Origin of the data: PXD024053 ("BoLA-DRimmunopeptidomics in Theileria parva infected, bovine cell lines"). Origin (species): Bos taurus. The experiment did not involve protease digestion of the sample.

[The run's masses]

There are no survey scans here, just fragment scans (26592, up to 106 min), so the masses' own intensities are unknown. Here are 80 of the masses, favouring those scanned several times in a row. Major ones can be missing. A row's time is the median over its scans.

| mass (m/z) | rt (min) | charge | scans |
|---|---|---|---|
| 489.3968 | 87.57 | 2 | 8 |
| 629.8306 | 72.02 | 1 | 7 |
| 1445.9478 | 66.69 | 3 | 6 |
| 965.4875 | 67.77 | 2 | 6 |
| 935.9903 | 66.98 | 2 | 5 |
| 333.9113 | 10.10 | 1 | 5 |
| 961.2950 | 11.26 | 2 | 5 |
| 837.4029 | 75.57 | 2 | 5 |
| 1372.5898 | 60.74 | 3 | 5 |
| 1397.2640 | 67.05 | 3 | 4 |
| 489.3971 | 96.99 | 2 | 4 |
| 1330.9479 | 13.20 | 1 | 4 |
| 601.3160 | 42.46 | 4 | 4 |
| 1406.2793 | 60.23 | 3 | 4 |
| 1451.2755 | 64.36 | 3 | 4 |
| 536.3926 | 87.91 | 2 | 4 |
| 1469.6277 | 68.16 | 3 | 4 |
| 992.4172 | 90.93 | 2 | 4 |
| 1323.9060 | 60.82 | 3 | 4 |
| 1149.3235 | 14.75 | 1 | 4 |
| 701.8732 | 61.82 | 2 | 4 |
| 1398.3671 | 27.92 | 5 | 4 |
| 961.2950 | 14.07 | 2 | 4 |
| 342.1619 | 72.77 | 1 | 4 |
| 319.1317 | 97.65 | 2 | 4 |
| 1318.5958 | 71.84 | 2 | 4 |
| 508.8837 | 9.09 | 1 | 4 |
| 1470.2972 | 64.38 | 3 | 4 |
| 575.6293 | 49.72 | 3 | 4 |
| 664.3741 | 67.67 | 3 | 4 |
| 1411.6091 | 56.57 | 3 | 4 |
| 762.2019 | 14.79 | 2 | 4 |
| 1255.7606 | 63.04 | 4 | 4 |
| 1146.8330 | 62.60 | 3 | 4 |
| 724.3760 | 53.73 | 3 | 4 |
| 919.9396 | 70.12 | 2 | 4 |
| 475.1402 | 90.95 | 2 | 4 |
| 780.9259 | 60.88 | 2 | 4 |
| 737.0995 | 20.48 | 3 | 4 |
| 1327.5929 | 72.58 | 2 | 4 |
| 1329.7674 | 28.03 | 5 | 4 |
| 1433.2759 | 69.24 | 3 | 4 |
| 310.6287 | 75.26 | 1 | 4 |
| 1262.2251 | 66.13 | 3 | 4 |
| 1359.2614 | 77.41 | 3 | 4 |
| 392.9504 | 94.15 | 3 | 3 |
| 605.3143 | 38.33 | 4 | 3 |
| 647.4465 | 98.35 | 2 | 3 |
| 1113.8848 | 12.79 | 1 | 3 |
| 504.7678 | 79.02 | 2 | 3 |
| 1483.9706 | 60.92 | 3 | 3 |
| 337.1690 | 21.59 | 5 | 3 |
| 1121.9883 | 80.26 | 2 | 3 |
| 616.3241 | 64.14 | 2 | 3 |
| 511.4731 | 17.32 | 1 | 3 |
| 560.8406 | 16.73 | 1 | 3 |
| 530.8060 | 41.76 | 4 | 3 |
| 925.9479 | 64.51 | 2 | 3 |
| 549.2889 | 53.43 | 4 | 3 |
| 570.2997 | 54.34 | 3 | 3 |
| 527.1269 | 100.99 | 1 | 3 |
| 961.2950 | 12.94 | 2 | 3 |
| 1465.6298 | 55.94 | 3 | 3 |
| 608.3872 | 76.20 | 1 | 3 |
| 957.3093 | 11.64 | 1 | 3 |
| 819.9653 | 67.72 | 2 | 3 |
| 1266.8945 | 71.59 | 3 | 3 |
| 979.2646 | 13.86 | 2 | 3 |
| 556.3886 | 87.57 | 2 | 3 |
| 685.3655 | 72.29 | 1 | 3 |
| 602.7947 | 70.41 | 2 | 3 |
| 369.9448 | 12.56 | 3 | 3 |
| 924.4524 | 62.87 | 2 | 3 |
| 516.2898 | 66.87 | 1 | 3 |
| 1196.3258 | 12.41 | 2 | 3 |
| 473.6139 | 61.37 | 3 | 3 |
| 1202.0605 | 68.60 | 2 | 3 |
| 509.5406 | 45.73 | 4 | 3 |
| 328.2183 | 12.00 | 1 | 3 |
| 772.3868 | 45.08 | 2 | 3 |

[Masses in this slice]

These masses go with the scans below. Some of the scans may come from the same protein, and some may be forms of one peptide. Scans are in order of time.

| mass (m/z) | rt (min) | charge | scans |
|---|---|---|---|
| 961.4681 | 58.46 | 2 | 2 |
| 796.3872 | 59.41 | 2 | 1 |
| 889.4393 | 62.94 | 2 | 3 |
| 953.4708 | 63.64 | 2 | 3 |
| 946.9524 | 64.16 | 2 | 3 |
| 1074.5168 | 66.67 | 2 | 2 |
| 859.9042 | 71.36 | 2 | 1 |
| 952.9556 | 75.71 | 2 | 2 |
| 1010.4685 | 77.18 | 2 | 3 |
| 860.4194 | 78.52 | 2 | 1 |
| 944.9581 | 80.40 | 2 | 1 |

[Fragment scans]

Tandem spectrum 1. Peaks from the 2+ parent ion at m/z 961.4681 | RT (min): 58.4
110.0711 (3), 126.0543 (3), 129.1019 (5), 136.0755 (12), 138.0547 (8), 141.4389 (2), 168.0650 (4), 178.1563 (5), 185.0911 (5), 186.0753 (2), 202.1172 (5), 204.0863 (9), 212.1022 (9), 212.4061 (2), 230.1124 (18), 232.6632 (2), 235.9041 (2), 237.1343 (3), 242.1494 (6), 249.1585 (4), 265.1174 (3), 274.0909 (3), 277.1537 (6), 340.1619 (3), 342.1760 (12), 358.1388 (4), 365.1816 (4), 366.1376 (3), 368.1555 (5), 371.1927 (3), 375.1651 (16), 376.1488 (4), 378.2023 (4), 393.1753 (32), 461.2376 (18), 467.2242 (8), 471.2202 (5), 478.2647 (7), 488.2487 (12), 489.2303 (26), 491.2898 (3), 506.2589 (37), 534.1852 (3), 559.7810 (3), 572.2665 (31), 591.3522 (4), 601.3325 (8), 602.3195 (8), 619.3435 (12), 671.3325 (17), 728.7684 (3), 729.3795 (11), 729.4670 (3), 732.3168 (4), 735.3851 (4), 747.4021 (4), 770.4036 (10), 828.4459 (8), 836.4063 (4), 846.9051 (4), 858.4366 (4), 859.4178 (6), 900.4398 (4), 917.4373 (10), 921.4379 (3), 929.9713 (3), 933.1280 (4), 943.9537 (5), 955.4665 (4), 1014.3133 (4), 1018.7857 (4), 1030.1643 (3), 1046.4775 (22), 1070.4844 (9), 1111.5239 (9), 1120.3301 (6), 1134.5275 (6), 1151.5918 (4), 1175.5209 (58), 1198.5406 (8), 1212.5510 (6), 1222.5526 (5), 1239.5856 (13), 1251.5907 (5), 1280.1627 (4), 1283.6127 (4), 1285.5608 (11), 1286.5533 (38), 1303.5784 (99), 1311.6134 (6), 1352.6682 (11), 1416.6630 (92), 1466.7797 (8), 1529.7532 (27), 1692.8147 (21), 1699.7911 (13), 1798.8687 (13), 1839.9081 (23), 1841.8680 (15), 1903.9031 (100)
Peak identities: 342.1760 = y3 | 471.2202 = y4 | 572.2665 = y5 | 671.3325 = y6 | 770.4036 = y7 | 917.4373 = y8 | 1046.4775 = y9 | 1175.5209 = y10 | 1303.5784 = y11 | 1416.6630 = y12 | 1529.7532 = y13 | 1692.8147 = y14 | 846.9051 = y14 2+ | 230.1124 = b2 | 393.1753 = b3 | 506.2589 = b4 | 619.3435 = b5 | 747.4021 = b6 | 1251.5907 = b10 | 1111.5239 = y10-CH4SO | 1239.5856 = y11-CH4SO | 1285.5608 = y11-H2O | 1286.5533 = y11-NH3 | 1352.6682 = y12-CH4SO | 212.1022 = b2-H2O | 375.1651 = b3-H2O | 376.1488 = b3-NH3 | 488.2487 = b4-H2O | 489.2303 = b4-NH3 | 601.3325 = b5-H2O | 602.3195 = b5-NH3 | 858.4366 = b7-H2O | 1699.7911 = b14-H2O | 1798.8687 = b15-H2O | 202.1172 = a2 | 365.1816 = a3 | 478.2647 = a4 | 591.3522 = a5 | 237.1343 = internal HV | 242.1494 = internal IQ | 249.1585 = internal YI-CO | 265.1174 = internal TY | 277.1537 = internal YI | 368.1555 = internal TEH | 371.1927 = internal IQE | 378.2023 = internal TYI | 467.2242 = internal VTEH | 534.1852 = internal QEEM[Oxidation] | 110.0711 = immonium H | 136.0755 = immonium Y
Proposed peptide: QTYIIQEEM[Oxidation]VVTEHVS
Conf.: firm, 99%
Also possible: none in contention
Source protein: Integral membrane protein 2C (ITM2C, A2VDN0)

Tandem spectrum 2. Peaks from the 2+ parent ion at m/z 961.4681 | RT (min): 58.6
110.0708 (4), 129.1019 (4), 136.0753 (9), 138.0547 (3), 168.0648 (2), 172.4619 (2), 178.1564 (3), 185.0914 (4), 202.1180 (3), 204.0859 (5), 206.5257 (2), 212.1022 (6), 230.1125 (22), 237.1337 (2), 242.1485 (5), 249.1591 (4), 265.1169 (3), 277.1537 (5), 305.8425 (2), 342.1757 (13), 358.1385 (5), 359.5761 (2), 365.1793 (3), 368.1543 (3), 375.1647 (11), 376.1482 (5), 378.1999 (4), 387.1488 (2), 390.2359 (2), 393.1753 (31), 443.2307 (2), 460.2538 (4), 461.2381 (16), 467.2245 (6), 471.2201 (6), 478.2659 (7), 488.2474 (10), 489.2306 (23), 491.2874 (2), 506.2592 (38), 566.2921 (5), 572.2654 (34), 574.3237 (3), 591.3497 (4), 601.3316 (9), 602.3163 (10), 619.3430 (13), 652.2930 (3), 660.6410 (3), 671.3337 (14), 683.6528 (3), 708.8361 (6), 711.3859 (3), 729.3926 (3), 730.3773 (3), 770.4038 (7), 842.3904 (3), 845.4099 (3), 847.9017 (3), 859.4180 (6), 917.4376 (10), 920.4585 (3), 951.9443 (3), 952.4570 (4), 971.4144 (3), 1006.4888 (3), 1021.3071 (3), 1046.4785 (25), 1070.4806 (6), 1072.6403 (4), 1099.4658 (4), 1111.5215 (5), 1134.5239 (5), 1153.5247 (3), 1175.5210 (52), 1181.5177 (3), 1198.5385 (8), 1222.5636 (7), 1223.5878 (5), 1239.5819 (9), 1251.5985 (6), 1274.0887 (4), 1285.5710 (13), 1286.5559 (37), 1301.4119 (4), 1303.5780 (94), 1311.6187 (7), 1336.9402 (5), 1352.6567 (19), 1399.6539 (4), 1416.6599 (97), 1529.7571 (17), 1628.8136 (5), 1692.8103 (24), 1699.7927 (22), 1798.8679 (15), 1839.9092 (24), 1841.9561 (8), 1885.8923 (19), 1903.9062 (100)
The same precursor as scan 1 and at about the same time. The peaks in common include scan 1's y7, y8, y9, y10, y11, y12, y13 and y14.
Peak identities: 342.1757 = y3 | 471.2201 = y4 | 572.2654 = y5 | 671.3337 = y6 | 770.4038 = y7 | 917.4376 = y8 | 1046.4785 = y9 | 1175.5210 = y10 | 1303.5780 = y11 | 652.2930 = y11 2+ | 1416.6599 = y12 | 708.8361 = y12 2+ | 1529.7571 = y13 | 1692.8103 = y14 | 230.1125 = b2 | 393.1753 = b3 | 506.2592 = b4 | 619.3430 = b5 | 1251.5985 = b10 | 1111.5215 = y10-CH4SO | 1239.5819 = y11-CH4SO | 1285.5710 = y11-H2O | 1286.5559 = y11-NH3 | 1352.6567 = y12-CH4SO | 1628.8136 = y14-CH4SO | 212.1022 = b2-H2O | 375.1647 = b3-H2O | 376.1482 = b3-NH3 | 488.2474 = b4-H2O | 489.2306 = b4-NH3 | 601.3316 = b5-H2O | 602.3163 = b5-NH3 | 729.3926 = b6-H2O | 730.3773 = b6-NH3 | 1699.7927 = b14-H2O | 1798.8679 = b15-H2O | 202.1180 = a2 | 365.1793 = a3 | 478.2659 = a4 | 591.3497 = a5 | 1223.5878 = a10 | 952.4570 = prec-H2O 2+ | 237.1337 = internal HV | 242.1485 = internal IQ | 249.1591 = internal YI-CO | 265.1169 = internal TY | 277.1537 = internal YI | 368.1543 = internal TEH | 378.1999 = internal TYI | 387.1488 = internal QEE | 390.2359 = internal YII | 467.2245 = internal VTEH | 491.2874 = internal TYII | 110.0708 = immonium H | 136.0753 = immonium Y
Proposed peptide: QTYIIQEEM[Oxidation]VVTEHVS
Conf.: firm, 99%
Also possible: none in contention
Source protein: Integral membrane protein 2C (ITM2C, A2VDN0)

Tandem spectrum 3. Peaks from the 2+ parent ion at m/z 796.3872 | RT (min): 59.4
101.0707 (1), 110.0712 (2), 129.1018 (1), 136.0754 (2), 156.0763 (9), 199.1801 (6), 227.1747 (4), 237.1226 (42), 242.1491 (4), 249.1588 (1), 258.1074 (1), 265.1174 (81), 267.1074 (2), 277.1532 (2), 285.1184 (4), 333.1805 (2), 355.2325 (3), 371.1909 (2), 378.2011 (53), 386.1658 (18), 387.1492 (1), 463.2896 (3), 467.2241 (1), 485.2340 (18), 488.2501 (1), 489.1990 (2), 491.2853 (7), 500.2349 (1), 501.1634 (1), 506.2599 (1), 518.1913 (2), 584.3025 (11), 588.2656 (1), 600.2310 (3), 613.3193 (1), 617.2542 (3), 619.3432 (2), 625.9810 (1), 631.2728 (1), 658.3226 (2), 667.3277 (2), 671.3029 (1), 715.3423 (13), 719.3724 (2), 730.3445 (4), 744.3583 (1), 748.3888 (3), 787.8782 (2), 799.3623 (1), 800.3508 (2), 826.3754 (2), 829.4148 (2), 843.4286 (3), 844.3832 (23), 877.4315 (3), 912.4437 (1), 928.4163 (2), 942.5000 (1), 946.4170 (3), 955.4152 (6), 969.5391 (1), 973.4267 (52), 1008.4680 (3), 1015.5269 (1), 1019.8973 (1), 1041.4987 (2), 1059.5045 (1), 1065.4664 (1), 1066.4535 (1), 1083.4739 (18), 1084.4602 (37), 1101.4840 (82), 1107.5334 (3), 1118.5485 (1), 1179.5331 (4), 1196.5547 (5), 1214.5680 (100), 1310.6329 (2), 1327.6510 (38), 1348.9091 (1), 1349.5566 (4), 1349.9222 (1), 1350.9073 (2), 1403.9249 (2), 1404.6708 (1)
Peak identities: 156.0763 = y1 | 285.1184 = y2 | 386.1658 = y3 | 485.2340 = y4 | 584.3025 = y5 | 715.3423 = y6 | 844.3832 = y7 | 973.4267 = y8 | 1101.4840 = y9 | 1214.5680 = y10 | 1327.6510 = y11 | 265.1174 = b2 | 378.2011 = b3 | 491.2853 = b4 | 619.3432 = b5 | 748.3888 = b6 | 877.4315 = b7 | 1008.4680 = b8 | 1107.5334 = b9 | 267.1074 = y2-H2O | 467.2241 = y4-H2O | 826.3754 = y7-H2O | 955.4152 = y8-H2O | 1083.4739 = y9-H2O | 1084.4602 = y9-NH3 | 1196.5547 = y10-H2O | 1310.6329 = y11-NH3 | 237.1226 = a2 | 463.2896 = a4 | 787.8782 = prec-NH3 2+ | 199.1801 = internal II-CO | 227.1747 = internal II | 242.1491 = internal IQ | 249.1588 = internal YI-CO | 258.1074 = internal QE | 277.1532 = internal YI | 355.2325 = internal IIQ | 371.1909 = internal IQE | 387.1492 = internal QEE | 489.1990 = internal EEMV | 500.2349 = internal IQEE | 518.1913 = internal QEEM | 101.0707 = immonium Q | 110.0712 = immonium H | 136.0754 = immonium Y
Proposed peptide: TYIIQEEMVVTEH
Conf.: firm, 99%
Also possible: none in contention
Source protein: Integral membrane protein 2C (ITM2C, A2VDN0)

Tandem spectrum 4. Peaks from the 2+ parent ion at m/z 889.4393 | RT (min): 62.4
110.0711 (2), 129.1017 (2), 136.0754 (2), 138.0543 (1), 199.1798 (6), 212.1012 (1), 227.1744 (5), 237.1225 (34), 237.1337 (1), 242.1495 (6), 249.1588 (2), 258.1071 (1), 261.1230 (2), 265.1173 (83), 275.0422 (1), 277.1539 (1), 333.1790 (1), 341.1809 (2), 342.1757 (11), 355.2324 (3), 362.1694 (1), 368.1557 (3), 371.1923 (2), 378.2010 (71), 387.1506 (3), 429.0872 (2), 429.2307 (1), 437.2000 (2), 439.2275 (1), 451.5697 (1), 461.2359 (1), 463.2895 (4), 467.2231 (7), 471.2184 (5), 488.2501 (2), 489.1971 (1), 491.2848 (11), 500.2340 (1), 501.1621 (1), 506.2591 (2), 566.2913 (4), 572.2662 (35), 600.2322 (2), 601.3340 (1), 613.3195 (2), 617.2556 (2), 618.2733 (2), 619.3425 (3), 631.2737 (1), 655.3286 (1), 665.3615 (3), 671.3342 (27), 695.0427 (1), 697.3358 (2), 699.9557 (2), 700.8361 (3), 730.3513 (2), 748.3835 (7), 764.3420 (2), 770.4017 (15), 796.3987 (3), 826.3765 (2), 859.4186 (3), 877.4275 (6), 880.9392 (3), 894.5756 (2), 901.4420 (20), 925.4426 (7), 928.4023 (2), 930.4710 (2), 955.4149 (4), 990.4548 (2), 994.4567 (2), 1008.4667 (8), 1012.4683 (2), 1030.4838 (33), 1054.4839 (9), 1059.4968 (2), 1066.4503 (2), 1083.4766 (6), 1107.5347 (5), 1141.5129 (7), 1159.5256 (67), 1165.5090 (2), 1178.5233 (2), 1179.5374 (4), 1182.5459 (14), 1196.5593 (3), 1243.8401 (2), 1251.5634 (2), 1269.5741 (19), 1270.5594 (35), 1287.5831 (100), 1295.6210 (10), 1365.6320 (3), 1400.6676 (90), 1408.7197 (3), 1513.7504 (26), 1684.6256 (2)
Relative to scan 3, the neutral mass is about 186.10 Da heavier. Recurring here: scan 3's b2, b3, b4, b5, b6, b7, b8 and b9. Moved by the same mass: scan 3's y1 to 342.1757 (y3 here), y2 to 471.2184 (y4 here), y3 to 572.2662 (y5 here), y4 to 671.3342 (y6 here), y5 to 770.4017 (y7 here).
Peak identities: 342.1757 = y3 | 471.2184 = y4 | 572.2662 = y5 | 671.3342 = y6 | 770.4017 = y7 | 901.4420 = y8 | 1030.4838 = y9 | 1159.5256 = y10 | 1287.5831 = y11 | 1400.6676 = y12 | 700.8361 = y12 2+ | 1513.7504 = y13 | 265.1173 = b2 | 378.2010 = b3 | 491.2848 = b4 | 619.3425 = b5 | 748.3835 = b6 | 877.4275 = b7 | 1008.4667 = b8 | 1107.5347 = b9 | 1012.4683 = y9-H2O | 1141.5129 = y10-H2O | 1269.5741 = y11-H2O | 1270.5594 = y11-NH3 | 601.3340 = b5-H2O | 859.4186 = b7-H2O | 990.4548 = b8-H2O | 237.1225 = a2 | 463.2895 = a4 | 199.1798 = internal II-CO | 227.1744 = internal II | 237.1337 = internal HV | 242.1495 = internal IQ | 249.1588 = internal YI-CO | 258.1071 = internal QE | 277.1539 = internal YI | 355.2324 = internal IIQ | 368.1557 = internal TEH | 371.1923 = internal IQE | 387.1506 = internal QEE | 429.2307 = internal VVTE | 467.2231 = internal VTEH | 489.1971 = internal EEMV | 500.2340 = internal IQEE | 110.0711 = immonium H | 136.0754 = immonium Y
Proposed peptide: TYIIQEEMVVTEHVS
Conf.: firm, 99%
Also possible: none in contention
Source protein: Integral membrane protein 2C (ITM2C, A2VDN0)

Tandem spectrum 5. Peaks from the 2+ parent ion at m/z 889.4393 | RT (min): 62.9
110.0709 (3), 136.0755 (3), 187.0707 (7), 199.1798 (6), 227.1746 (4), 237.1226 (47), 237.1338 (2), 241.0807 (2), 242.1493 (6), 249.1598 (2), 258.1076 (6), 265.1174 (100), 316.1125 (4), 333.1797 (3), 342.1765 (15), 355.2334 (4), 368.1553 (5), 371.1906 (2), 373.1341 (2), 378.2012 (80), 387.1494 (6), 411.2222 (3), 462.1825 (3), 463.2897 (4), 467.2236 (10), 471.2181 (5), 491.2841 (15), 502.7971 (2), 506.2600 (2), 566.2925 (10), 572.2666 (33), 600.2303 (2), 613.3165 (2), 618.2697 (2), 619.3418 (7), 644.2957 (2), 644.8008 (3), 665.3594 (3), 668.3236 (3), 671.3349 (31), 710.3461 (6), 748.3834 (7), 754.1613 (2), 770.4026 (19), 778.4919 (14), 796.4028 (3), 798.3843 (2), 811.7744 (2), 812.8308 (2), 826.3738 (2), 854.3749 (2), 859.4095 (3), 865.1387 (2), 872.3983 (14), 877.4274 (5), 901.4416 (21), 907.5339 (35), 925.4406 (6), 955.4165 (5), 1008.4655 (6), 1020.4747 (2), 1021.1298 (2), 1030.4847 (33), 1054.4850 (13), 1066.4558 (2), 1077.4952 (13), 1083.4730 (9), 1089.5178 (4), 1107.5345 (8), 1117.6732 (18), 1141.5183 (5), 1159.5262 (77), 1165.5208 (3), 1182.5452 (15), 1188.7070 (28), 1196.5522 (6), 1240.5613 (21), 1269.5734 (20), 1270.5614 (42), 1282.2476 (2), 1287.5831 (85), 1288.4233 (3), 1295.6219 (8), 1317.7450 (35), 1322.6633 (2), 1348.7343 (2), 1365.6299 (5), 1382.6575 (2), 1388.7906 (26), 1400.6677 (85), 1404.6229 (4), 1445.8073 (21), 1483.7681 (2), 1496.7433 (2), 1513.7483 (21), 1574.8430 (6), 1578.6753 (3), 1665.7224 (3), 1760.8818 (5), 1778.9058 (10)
Same precursor as scan 4. The peaks in common include scan 4's y6, y7, y8, y9, y10, y11, y12 and y13.
Peak identities: 342.1765 = y3 | 471.2181 = y4 | 572.2666 = y5 | 671.3349 = y6 | 770.4026 = y7 | 901.4416 = y8 | 1030.4847 = y9 | 1159.5262 = y10 | 1287.5831 = y11 | 644.2957 = y11 2+ | 1400.6677 = y12 | 1513.7483 = y13 | 265.1174 = b2 | 378.2012 = b3 | 491.2841 = b4 | 619.3418 = b5 | 748.3834 = b6 | 877.4274 = b7 | 1008.4655 = b8 | 1107.5345 = b9 | 1141.5183 = y10-H2O | 1269.5734 = y11-H2O | 1270.5614 = y11-NH3 | 1382.6575 = y12-H2O | 859.4095 = b7-H2O | 1089.5178 = b9-H2O | 237.1226 = a2 | 463.2897 = a4 | 199.1798 = internal II-CO | 227.1746 = internal II | 237.1338 = internal HV | 242.1493 = internal IQ | 258.1076 = internal QE | 355.2334 = internal IIQ | 368.1553 = internal TEH | 371.1906 = internal IQE | 387.1494 = internal QEE | 467.2236 = internal VTEH | 110.0709 = immonium H | 136.0755 = immonium Y
Proposed peptide: TYIIQEEMVVTEHVS
Conf.: firm, 99%
Also possible: none in contention
Source protein: Integral membrane protein 2C (ITM2C, A2VDN0)
Apparently also in the isolation window: AGPAVRLIEPLAEAGEEG [z=2] - 462.1825 = y5 | 778.4919 = b8 | 872.3983 = y9 | 907.5339 = b9 | 1117.6732 = b11 | 1188.7070 = b12 | 1317.7450 = b13 | 1388.7906 = b14 | 1445.8073 = b15 | 1574.8430 = b16

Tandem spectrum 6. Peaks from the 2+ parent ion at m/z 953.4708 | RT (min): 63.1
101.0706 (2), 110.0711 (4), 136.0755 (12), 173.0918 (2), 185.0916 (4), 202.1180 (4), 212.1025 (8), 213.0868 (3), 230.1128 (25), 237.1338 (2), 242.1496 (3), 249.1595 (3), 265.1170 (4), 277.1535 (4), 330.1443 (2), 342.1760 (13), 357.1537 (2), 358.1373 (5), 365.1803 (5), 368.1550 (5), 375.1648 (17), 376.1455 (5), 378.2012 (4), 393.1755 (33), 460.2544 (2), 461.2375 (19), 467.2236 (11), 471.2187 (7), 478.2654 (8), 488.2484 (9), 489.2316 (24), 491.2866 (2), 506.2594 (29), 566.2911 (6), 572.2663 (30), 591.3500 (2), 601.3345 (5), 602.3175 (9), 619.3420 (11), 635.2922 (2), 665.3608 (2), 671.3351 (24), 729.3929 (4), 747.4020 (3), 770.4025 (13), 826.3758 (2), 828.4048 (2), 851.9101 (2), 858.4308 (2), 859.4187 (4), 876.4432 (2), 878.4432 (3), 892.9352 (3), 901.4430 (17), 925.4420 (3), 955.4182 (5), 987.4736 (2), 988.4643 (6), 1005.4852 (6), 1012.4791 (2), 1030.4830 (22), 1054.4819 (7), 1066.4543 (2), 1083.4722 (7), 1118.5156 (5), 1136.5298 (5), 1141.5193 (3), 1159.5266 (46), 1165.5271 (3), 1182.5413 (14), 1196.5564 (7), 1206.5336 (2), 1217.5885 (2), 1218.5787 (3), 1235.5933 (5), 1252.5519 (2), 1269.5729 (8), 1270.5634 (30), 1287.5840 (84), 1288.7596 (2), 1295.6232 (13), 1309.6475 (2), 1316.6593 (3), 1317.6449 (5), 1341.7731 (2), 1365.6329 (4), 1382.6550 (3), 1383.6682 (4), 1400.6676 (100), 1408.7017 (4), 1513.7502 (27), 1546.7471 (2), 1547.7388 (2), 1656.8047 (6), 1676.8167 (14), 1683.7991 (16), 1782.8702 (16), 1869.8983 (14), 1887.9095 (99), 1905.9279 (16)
Compared with scan 1, the neutral mass is about 15.99 Da lighter. Shared peaks include that scan's b4, b5, b6, y3, y4, y5, y6 and y7. Moved by the same mass: that scan's b10 to 1235.5933, y8 to 901.4430, y9 to 1030.4830, y10 to 1159.5266, y11 to 1287.5840.
Peak identities: 342.1760 = y3 | 471.2187 = y4 | 572.2663 = y5 | 671.3351 = y6 | 770.4025 = y7 | 901.4430 = y8 | 1030.4830 = y9 | 1159.5266 = y10 | 1287.5840 = y11 | 1400.6676 = y12 | 1513.7502 = y13 | 1676.8167 = y14 | 230.1128 = b2 | 393.1755 = b3 | 506.2594 = b4 | 619.3420 = b5 | 747.4020 = b6 | 876.4432 = b7 | 1005.4852 = b8 | 1136.5298 = b9 | 1235.5933 = b10 | 1012.4791 = y9-H2O | 1141.5193 = y10-H2O | 1269.5729 = y11-H2O | 1270.5634 = y11-NH3 | 635.2922 = y11-H2O 2+ | 1382.6550 = y12-H2O | 212.1025 = b2-H2O | 213.0868 = b2-NH3 | 375.1648 = b3-H2O | 376.1455 = b3-NH3 | 488.2484 = b4-H2O | 489.2316 = b4-NH3 | 601.3345 = b5-H2O | 602.3175 = b5-NH3 | 729.3929 = b6-H2O | 858.4308 = b7-H2O | 859.4187 = b7-NH3 | 987.4736 = b8-H2O | 988.4643 = b8-NH3 | 1118.5156 = b9-H2O | 1217.5885 = b10-H2O | 1316.6593 = b11-H2O | 1317.6449 = b11-NH3 | 1546.7471 = b13-H2O | 1547.7388 = b13-NH3 | 1683.7991 = b14-H2O | 1782.8702 = b15-H2O | 101.0706 = a1 | 202.1180 = a2 | 365.1803 = a3 | 478.2654 = a4 | 591.3500 = a5 | 1905.9279 = prec | 237.1338 = internal HV | 242.1496 = internal IQ | 249.1595 = internal YI-CO | 265.1170 = internal TY | 277.1535 = internal YI | 368.1550 = internal TEH | 378.2012 = internal TYI | 467.2236 = internal VTEH | 491.2866 = internal TYII | 110.0711 = immonium H | 136.0755 = immonium Y | 1383.6682 = y12-H2O isotope
Proposed peptide: QTYIIQEEMVVTEHVS
Conf.: firm, 99%
Also possible: none in contention
Source protein: Integral membrane protein 2C (ITM2C, A2VDN0)

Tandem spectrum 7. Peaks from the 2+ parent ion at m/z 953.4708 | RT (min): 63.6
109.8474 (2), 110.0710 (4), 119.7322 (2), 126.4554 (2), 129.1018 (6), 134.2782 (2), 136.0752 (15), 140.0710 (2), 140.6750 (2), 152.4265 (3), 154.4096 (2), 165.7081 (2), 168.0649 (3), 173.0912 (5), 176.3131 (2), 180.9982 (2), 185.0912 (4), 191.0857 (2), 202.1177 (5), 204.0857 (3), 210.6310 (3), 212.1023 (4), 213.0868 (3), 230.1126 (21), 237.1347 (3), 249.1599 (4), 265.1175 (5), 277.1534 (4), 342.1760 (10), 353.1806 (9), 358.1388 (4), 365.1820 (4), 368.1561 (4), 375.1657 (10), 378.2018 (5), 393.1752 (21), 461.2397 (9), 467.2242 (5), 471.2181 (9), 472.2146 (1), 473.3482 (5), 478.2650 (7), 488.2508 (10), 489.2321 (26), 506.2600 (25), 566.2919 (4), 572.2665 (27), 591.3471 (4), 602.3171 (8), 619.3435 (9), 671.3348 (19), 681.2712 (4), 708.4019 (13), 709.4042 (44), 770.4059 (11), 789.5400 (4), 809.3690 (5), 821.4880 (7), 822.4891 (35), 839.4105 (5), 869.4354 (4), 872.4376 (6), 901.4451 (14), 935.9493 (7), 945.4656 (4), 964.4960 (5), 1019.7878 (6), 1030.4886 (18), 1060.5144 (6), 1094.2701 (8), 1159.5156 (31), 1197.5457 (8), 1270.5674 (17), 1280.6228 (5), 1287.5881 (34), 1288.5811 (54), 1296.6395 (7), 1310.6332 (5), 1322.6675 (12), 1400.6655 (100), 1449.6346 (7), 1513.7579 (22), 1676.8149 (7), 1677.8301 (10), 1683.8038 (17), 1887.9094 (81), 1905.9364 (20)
Same precursor as scan 6. The peaks in common include scan 6's y7, y8, y9, y10, y11, y12, y13 and y14.
Peak identities: 342.1760 = y3 | 471.2181 = y4 | 572.2665 = y5 | 671.3348 = y6 | 770.4059 = y7 | 901.4451 = y8 | 1030.4886 = y9 | 1159.5156 = y10 | 1287.5881 = y11 | 1400.6655 = y12 | 1513.7579 = y13 | 1676.8149 = y14 | 230.1126 = b2 | 393.1752 = b3 | 506.2600 = b4 | 619.3435 = b5 | 1270.5674 = y11-NH3 | 212.1023 = b2-H2O | 213.0868 = b2-NH3 | 375.1657 = b3-H2O | 488.2508 = b4-H2O | 489.2321 = b4-NH3 | 602.3171 = b5-NH3 | 1683.8038 = b14-H2O | 202.1177 = a2 | 365.1820 = a3 | 478.2650 = a4 | 591.3471 = a5 | 237.1347 = internal HV | 249.1599 = internal YI-CO | 265.1175 = internal TY | 277.1534 = internal YI | 368.1561 = internal TEH | 378.2018 = internal TYI | 467.2242 = internal VTEH | 110.0710 = immonium H | 136.0752 = immonium Y | 1288.5811 = y11 isotope | 1677.8301 = y14 isotope
Proposed peptide: QTYIIQEEMVVTEHVS
Conf.: firm, 99%
Also possible: none in contention
Source protein: Integral membrane protein 2C (ITM2C, A2VDN0)

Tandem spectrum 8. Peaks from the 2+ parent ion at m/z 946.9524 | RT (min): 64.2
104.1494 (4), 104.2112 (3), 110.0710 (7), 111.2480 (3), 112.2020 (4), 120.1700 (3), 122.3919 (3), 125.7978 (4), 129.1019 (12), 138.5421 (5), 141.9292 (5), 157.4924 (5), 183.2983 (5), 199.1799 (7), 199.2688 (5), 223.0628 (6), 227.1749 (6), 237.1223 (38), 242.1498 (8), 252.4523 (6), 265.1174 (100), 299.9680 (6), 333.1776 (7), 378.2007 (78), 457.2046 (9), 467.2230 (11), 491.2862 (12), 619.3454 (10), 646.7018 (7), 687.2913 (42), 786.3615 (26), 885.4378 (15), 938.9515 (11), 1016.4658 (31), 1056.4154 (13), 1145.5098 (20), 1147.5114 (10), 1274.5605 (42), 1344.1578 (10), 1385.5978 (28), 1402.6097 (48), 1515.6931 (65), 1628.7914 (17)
Against scan 4, the neutral mass is about 115.03 Da heavier. Recurring here: that scan's b2, b3, b4 and b5. Shifted by that mass: that scan's y3 to 457.2046 (y4 here), y5 to 687.2913 (y6 here), y6 to 786.3615 (y7 here), y7 to 885.4378 (y8 here), y8 to 1016.4658 (y9 here).
Peak identities: 457.2046 = y4 | 687.2913 = y6 | 786.3615 = y7 | 885.4378 = y8 | 1016.4658 = y9 | 1145.5098 = y10 | 1274.5605 = y11 | 1402.6097 = y12 | 1515.6931 = y13 | 1628.7914 = y14 | 265.1174 = b2 | 378.2007 = b3 | 491.2862 = b4 | 619.3454 = b5 | 1385.5978 = y12-NH3 | 237.1223 = a2 | 199.1799 = internal II-CO | 227.1749 = internal II | 242.1498 = internal IQ | 467.2230 = internal VTEH | 110.0710 = immonium H
Proposed peptide: TYIIQEEMVVTEHVSD
Conf.: firm, 99%
Also possible: none in contention
Source protein: Integral membrane protein 2C (ITM2C, A2VDN0)

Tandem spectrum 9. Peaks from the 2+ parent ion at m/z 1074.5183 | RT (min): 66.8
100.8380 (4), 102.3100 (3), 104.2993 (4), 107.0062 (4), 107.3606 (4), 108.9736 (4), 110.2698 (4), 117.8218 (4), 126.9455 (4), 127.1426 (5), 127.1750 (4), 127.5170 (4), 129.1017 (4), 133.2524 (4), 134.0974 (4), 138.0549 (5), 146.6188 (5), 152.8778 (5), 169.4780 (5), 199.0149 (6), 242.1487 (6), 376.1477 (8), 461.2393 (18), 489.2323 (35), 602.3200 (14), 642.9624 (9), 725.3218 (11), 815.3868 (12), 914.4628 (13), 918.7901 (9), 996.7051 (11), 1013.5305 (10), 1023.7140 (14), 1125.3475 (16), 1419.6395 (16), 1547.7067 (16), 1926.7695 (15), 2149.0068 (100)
Peak identities: 815.3868 = y7 | 914.4628 = y8 | 1013.5305 = y9 | 376.1477 = b3 | 489.2323 = b4 | 602.3200 = b5 | 129.1017 = y1-H2O | 461.2393 = a4
Proposed peptide: [Gln->pyro-Glu]-QTYIIQEEM[Oxidation]VVTEHVSDK
Conf.: good, 90%
Also possible: none in contention
Source protein: Integral membrane protein 2C (ITM2C, A2VDN0)

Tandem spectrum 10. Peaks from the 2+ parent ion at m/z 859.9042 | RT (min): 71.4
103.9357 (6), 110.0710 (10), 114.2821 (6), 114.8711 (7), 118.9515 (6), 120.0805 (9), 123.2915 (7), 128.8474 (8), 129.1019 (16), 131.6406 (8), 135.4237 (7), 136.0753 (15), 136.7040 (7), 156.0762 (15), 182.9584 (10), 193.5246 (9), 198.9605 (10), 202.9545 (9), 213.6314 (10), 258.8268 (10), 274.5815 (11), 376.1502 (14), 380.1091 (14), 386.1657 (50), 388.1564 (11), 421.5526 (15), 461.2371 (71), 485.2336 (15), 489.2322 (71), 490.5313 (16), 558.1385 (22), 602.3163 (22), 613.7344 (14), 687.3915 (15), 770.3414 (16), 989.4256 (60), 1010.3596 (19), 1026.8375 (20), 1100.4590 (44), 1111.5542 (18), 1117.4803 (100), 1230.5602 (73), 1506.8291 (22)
Relative to scan 9, the neutral mass is about 429.23 Da lighter. The peaks in common include that scan's b3, b4 and b5. Shifted by that mass: scan 9's y7 to 386.1657 (y3 here), y8 to 485.2336 (y4 here).
Peak identities: 156.0762 = y1 | 386.1657 = y3 | 485.2336 = y4 | 989.4256 = y8 | 1117.4803 = y9 | 1230.5602 = y10 | 376.1502 = b3 | 489.2322 = b4 | 602.3163 = b5 | 1100.4590 = y9-NH3 | 461.2371 = a4 | 110.0710 = immonium H | 136.0753 = immonium Y
Proposed peptide: [Gln->pyro-Glu]-QTYIIQEEM[Oxidation]VVTEH
Conf.: firm, 99%
Also possible: none in contention
Source protein: Integral membrane protein 2C (ITM2C, A2VDN0)

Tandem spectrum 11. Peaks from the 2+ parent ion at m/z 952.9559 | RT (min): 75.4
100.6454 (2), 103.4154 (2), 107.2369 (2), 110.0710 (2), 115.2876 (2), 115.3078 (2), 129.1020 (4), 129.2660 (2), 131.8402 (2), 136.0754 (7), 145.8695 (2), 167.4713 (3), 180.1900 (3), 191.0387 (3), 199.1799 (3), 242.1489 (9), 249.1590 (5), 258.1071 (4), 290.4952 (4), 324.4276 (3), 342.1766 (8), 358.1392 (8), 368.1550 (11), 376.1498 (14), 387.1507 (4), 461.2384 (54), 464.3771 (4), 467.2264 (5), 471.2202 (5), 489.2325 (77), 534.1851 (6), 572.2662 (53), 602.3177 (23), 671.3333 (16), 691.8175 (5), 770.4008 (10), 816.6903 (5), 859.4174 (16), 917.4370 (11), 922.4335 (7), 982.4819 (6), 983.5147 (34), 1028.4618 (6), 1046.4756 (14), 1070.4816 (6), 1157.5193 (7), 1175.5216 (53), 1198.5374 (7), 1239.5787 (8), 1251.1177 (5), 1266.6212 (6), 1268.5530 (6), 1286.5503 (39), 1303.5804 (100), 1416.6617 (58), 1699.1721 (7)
Against scan 1, this peptide measures about 17.02 Da lighter. The peaks in common include scan 1's y5, y6, y7, y8, y9, y10, y11 and y12. Moved by the same mass: scan 1's b3 to 376.1498, b4 to 489.2325, b5 to 602.3177.
Peak identities: 342.1766 = y3 | 471.2202 = y4 | 572.2662 = y5 | 671.3333 = y6 | 770.4008 = y7 | 917.4370 = y8 | 1046.4756 = y9 | 1175.5216 = y10 | 1303.5804 = y11 | 1416.6617 = y12 | 376.1498 = b3 | 489.2325 = b4 | 602.3177 = b5 | 859.4174 = b7 | 982.4819 = y9-CH4SO | 1028.4618 = y9-H2O | 1157.5193 = y10-H2O | 1239.5787 = y11-CH4SO | 1286.5503 = y11-NH3 | 358.1392 = b3-H2O | 461.2384 = a4 | 242.1489 = internal IQ | 258.1071 = internal QE | 368.1550 = internal TEH | 387.1507 = internal QEE | 467.2264 = internal VTEH | 534.1851 = internal QEEM[Oxidation] | 110.0710 = immonium H | 136.0754 = immonium Y
Proposed peptide: [Gln->pyro-Glu]-QTYIIQEEM[Oxidation]VVTEHVS
Conf.: firm, 99%
Also possible: none in contention
Source protein: Integral membrane protein 2C (ITM2C, A2VDN0)

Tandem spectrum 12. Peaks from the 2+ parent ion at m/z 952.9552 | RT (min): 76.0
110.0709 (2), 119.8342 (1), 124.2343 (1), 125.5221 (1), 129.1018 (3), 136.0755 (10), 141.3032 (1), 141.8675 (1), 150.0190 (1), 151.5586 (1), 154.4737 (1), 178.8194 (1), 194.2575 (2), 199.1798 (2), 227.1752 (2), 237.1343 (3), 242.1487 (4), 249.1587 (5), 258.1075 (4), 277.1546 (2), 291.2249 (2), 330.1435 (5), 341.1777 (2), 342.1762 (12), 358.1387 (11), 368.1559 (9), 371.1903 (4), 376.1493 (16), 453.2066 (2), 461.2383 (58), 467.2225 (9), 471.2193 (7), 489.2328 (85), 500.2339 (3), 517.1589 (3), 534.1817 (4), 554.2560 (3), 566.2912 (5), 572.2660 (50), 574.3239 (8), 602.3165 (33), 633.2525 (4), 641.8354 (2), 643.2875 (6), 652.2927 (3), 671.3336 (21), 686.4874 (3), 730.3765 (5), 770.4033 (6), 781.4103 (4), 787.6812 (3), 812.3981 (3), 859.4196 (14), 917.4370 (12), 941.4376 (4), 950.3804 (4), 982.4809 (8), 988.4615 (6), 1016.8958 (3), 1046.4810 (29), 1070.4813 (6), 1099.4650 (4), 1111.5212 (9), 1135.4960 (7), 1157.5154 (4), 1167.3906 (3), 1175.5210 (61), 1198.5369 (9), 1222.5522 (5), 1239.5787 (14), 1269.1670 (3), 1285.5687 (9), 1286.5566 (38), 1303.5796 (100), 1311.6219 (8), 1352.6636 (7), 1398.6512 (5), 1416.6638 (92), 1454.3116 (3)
Same precursor as scan 11. The peaks in common include scan 11's y5, y6, y7, y8, y9, y10, y11 and y12.
Peak identities: 342.1762 = y3 | 471.2193 = y4 | 572.2660 = y5 | 671.3336 = y6 | 770.4033 = y7 | 917.4370 = y8 | 1046.4810 = y9 | 1175.5210 = y10 | 1303.5796 = y11 | 652.2927 = y11 2+ | 1416.6638 = y12 | 376.1493 = b3 | 489.2328 = b4 | 602.3165 = b5 | 730.3765 = b6 | 859.4196 = b7 | 988.4615 = b8 | 1135.4960 = b9 | 453.2066 = y4-H2O | 554.2560 = y5-H2O | 982.4809 = y9-CH4SO | 1111.5212 = y10-CH4SO | 1157.5154 = y10-H2O | 1239.5787 = y11-CH4SO | 1285.5687 = y11-H2O | 1286.5566 = y11-NH3 | 643.2875 = y11-H2O 2+ | 1352.6636 = y12-CH4SO | 1398.6512 = y12-H2O | 358.1387 = b3-H2O | 461.2383 = a4 | 574.3239 = a5 | 199.1798 = internal II-CO | 227.1752 = internal II | 237.1343 = internal HV | 242.1487 = internal IQ | 249.1587 = internal YI-CO | 258.1075 = internal QE | 277.1546 = internal YI | 368.1559 = internal TEH | 371.1903 = internal IQE | 467.2225 = internal VTEH | 500.2339 = internal IQEE | 534.1817 = internal QEEM[Oxidation] | 110.0709 = immonium H | 136.0755 = immonium Y
Proposed peptide: [Gln->pyro-Glu]-QTYIIQEEM[Oxidation]VVTEHVS
Conf.: firm, 99%
Also possible: none in contention
Source protein: Integral membrane protein 2C (ITM2C, A2VDN0)

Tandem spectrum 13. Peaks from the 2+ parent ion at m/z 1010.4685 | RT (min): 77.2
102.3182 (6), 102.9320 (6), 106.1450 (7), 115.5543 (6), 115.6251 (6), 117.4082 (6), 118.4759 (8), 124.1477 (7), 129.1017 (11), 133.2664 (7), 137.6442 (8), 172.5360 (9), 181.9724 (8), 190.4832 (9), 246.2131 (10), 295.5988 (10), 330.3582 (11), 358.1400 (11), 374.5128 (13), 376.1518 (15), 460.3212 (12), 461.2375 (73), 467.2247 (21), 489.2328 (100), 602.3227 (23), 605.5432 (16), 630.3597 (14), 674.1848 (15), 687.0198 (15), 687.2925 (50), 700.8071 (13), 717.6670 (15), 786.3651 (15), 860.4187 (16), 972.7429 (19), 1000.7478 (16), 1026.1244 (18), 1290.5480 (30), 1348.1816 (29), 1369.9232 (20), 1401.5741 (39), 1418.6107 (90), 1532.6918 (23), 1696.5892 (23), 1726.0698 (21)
Against scan 11, the neutral mass is about 115.03 Da heavier. The peaks in common include scan 11's b3, b4 and b5. Moved by the same mass: scan 11's y5 to 687.2925 (y6 here), y6 to 786.3651 (y7 here), y10 to 1290.5480 (y11 here), y11 to 1418.6107 (y12 here).
Peak identities: 687.2925 = y6 | 786.3651 = y7 | 1290.5480 = y11 | 1418.6107 = y12 | 376.1518 = b3 | 489.2328 = b4 | 602.3227 = b5 | 1401.5741 = y12-NH3 | 700.8071 = y12-H2O 2+ | 358.1400 = b3-H2O | 461.2375 = a4 | 467.2247 = internal VTEH
Proposed peptide: [Gln->pyro-Glu]-QTYIIQEEM[Oxidation]VVTEHVSD
Conf.: good, 90%
Also possible: none in contention
Source protein: Integral membrane protein 2C (ITM2C, A2VDN0)

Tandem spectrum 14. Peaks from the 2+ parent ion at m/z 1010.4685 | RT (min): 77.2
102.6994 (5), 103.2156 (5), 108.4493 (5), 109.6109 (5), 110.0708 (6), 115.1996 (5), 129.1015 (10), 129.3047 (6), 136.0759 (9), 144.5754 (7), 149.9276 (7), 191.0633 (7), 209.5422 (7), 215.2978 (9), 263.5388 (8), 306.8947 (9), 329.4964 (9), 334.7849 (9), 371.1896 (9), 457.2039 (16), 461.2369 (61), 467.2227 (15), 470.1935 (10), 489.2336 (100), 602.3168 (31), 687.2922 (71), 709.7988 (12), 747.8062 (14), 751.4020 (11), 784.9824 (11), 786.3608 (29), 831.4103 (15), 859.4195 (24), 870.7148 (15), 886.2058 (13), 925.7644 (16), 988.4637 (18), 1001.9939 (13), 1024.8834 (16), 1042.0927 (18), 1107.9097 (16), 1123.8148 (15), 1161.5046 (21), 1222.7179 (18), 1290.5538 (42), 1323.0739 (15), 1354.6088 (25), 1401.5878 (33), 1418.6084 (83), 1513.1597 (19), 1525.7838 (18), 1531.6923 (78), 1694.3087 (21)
Same precursor as scan 13 and at about the same time. Recurring here: scan 13's b4, b5, y6, y7, y11 and y12.
Peak identities: 457.2039 = y4 | 687.2922 = y6 | 786.3608 = y7 | 1161.5046 = y10 | 1290.5538 = y11 | 1418.6084 = y12 | 1531.6923 = y13 | 489.2336 = b4 | 602.3168 = b5 | 859.4195 = b7 | 988.4637 = b8 | 1354.6088 = y12-CH4SO | 1401.5878 = y12-NH3 | 461.2369 = a4 | 371.1896 = internal IQE | 467.2227 = internal VTEH | 110.0708 = immonium H | 136.0759 = immonium Y
Proposed peptide: [Gln->pyro-Glu]-QTYIIQEEM[Oxidation]VVTEHVSD
Conf.: firm, 99%
Also possible: none in contention
Source protein: Integral membrane protein 2C (ITM2C, A2VDN0)

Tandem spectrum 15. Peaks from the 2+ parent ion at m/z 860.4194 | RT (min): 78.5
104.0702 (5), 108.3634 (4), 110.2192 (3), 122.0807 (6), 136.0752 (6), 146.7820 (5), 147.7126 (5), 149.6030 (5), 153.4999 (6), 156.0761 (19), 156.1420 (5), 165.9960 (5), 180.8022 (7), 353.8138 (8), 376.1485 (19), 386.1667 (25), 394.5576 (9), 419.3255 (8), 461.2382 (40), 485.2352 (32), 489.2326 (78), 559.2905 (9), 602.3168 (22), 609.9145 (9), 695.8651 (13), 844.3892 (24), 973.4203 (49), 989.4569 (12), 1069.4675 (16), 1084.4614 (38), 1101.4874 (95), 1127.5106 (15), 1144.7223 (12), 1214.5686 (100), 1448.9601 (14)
Relative to scan 3, the neutral mass is about 128.06 Da heavier. Recurring here: scan 3's y1, y3, y4, y7, y8, y9 and y10.
Peak identities: 156.0761 = y1 | 386.1667 = y3 | 485.2352 = y4 | 844.3892 = y7 | 973.4203 = y8 | 1101.4874 = y9 | 1214.5686 = y10 | 1084.4614 = y9-NH3 | 376.1485 = b3-NH3 | 489.2326 = b4-NH3 | 602.3168 = b5-NH3 | 136.0752 = immonium Y
Proposed peptide: QTYIIQEEMVVTEH
Conf.: firm, 99%
Also possible: none in contention
Source protein: Integral membrane protein 2C (ITM2C, A2VDN0)

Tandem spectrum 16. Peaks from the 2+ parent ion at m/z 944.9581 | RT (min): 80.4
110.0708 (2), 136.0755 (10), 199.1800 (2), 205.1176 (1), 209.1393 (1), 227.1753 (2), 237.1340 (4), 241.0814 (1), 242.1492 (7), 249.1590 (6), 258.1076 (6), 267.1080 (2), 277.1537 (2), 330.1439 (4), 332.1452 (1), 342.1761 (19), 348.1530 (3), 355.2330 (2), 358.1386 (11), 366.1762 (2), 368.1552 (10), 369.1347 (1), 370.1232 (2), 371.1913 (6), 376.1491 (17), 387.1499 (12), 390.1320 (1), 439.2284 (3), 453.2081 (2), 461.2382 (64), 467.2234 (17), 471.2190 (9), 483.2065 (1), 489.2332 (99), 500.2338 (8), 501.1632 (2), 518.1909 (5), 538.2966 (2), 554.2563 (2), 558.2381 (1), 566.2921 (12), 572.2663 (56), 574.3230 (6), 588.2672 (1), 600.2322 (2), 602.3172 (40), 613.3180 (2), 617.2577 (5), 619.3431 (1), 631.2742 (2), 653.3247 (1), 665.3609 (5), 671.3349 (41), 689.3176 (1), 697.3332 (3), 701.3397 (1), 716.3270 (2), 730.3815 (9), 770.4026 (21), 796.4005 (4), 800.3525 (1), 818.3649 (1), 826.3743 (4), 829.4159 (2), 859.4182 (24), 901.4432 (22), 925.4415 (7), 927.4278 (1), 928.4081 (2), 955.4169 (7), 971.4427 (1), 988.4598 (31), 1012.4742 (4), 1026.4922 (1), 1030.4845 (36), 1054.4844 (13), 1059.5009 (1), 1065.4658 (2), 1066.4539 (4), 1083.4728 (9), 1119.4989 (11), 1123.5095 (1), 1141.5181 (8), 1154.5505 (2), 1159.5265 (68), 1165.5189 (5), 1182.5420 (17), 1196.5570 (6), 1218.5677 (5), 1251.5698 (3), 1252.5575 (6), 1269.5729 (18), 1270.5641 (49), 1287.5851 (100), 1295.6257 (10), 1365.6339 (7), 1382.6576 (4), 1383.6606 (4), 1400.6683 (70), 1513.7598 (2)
Against scan 12, this peptide measures about 15.99 Da lighter. Recurring here: scan 12's b6, b7, b8, y3, y4, y5, y6 and y7. Shifted by that mass: that scan's b9 to 1119.4989, y8 to 901.4432, y9 to 1030.4845, y10 to 1159.5265, y11 to 1287.5851.
Peak identities: 205.1176 = y2 | 342.1761 = y3 | 471.2190 = y4 | 572.2663 = y5 | 671.3349 = y6 | 770.4026 = y7 | 901.4432 = y8 | 1030.4845 = y9 | 1159.5265 = y10 | 1287.5851 = y11 | 1400.6683 = y12 | 1513.7598 = y13 | 376.1491 = b3 | 489.2332 = b4 | 602.3172 = b5 | 730.3815 = b6 | 859.4182 = b7 | 988.4598 = b8 | 1119.4989 = b9 | 1218.5677 = b10 | 453.2081 = y4-H2O | 554.2563 = y5-H2O | 653.3247 = y6-H2O | 1012.4742 = y9-H2O | 1141.5181 = y10-H2O | 1269.5729 = y11-H2O | 1270.5641 = y11-NH3 | 1382.6576 = y12-H2O | 358.1386 = b3-H2O | 348.1530 = a3 | 461.2382 = a4 | 574.3230 = a5 | 199.1800 = internal II-CO | 209.1393 = internal HV-CO | 227.1753 = internal II | 237.1340 = internal HV | 242.1492 = internal IQ | 249.1590 = internal YI-CO | 258.1076 = internal QE | 267.1080 = internal EH | 277.1537 = internal YI | 355.2330 = internal IIQ | 366.1762 = internal EHV | 368.1552 = internal TEH | 371.1913 = internal IQE | 387.1499 = internal QEE | 390.1320 = internal EEM | 467.2234 = internal VTEH | 500.2338 = internal IQEE | 518.1909 = internal QEEM | 110.0708 = immonium H | 136.0755 = immonium Y | 1383.6606 = y12-H2O isotope
Proposed peptide: [Gln->pyro-Glu]-QTYIIQEEMVVTEHVS
Conf.: firm, 99%
Also possible: none in contention
Source protein: Integral membrane protein 2C (ITM2C, A2VDN0)

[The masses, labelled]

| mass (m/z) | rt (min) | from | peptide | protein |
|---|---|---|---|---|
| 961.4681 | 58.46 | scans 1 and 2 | QTYIIQEEM[Oxidation]VVTEHVS | ITM2C |
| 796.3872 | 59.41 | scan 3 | TYIIQEEMVVTEH | ITM2C |
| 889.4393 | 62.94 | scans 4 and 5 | TYIIQEEMVVTEHVS | ITM2C |
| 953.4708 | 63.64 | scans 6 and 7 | QTYIIQEEMVVTEHVS | ITM2C |
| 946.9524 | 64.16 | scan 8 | TYIIQEEMVVTEHVSD | ITM2C |
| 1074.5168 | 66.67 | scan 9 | [Gln->pyro-Glu]-QTYIIQEEM[Oxidation]VVTEHVSDK | ITM2C |
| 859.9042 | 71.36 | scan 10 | [Gln->pyro-Glu]-QTYIIQEEM[Oxidation]VVTEH | ITM2C |
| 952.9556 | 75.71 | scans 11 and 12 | [Gln->pyro-Glu]-QTYIIQEEM[Oxidation]VVTEHVS | ITM2C |
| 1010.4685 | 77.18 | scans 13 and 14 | [Gln->pyro-Glu]-QTYIIQEEM[Oxidation]VVTEHVSD | ITM2C |
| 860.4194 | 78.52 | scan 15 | QTYIIQEEMVVTEH | ITM2C |
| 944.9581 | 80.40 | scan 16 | [Gln->pyro-Glu]-QTYIIQEEMVVTEHVS | ITM2C |

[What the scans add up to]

- Scans 1, 2, 3, 4, 5, 6, 7, 8, 9, 10, 11, 12, 13, 14, 15 and 16: 7 peptides of Integral membrane protein 2C (ITM2C, A2VDN0). These scans cover residues 198-215 of its 271 residues.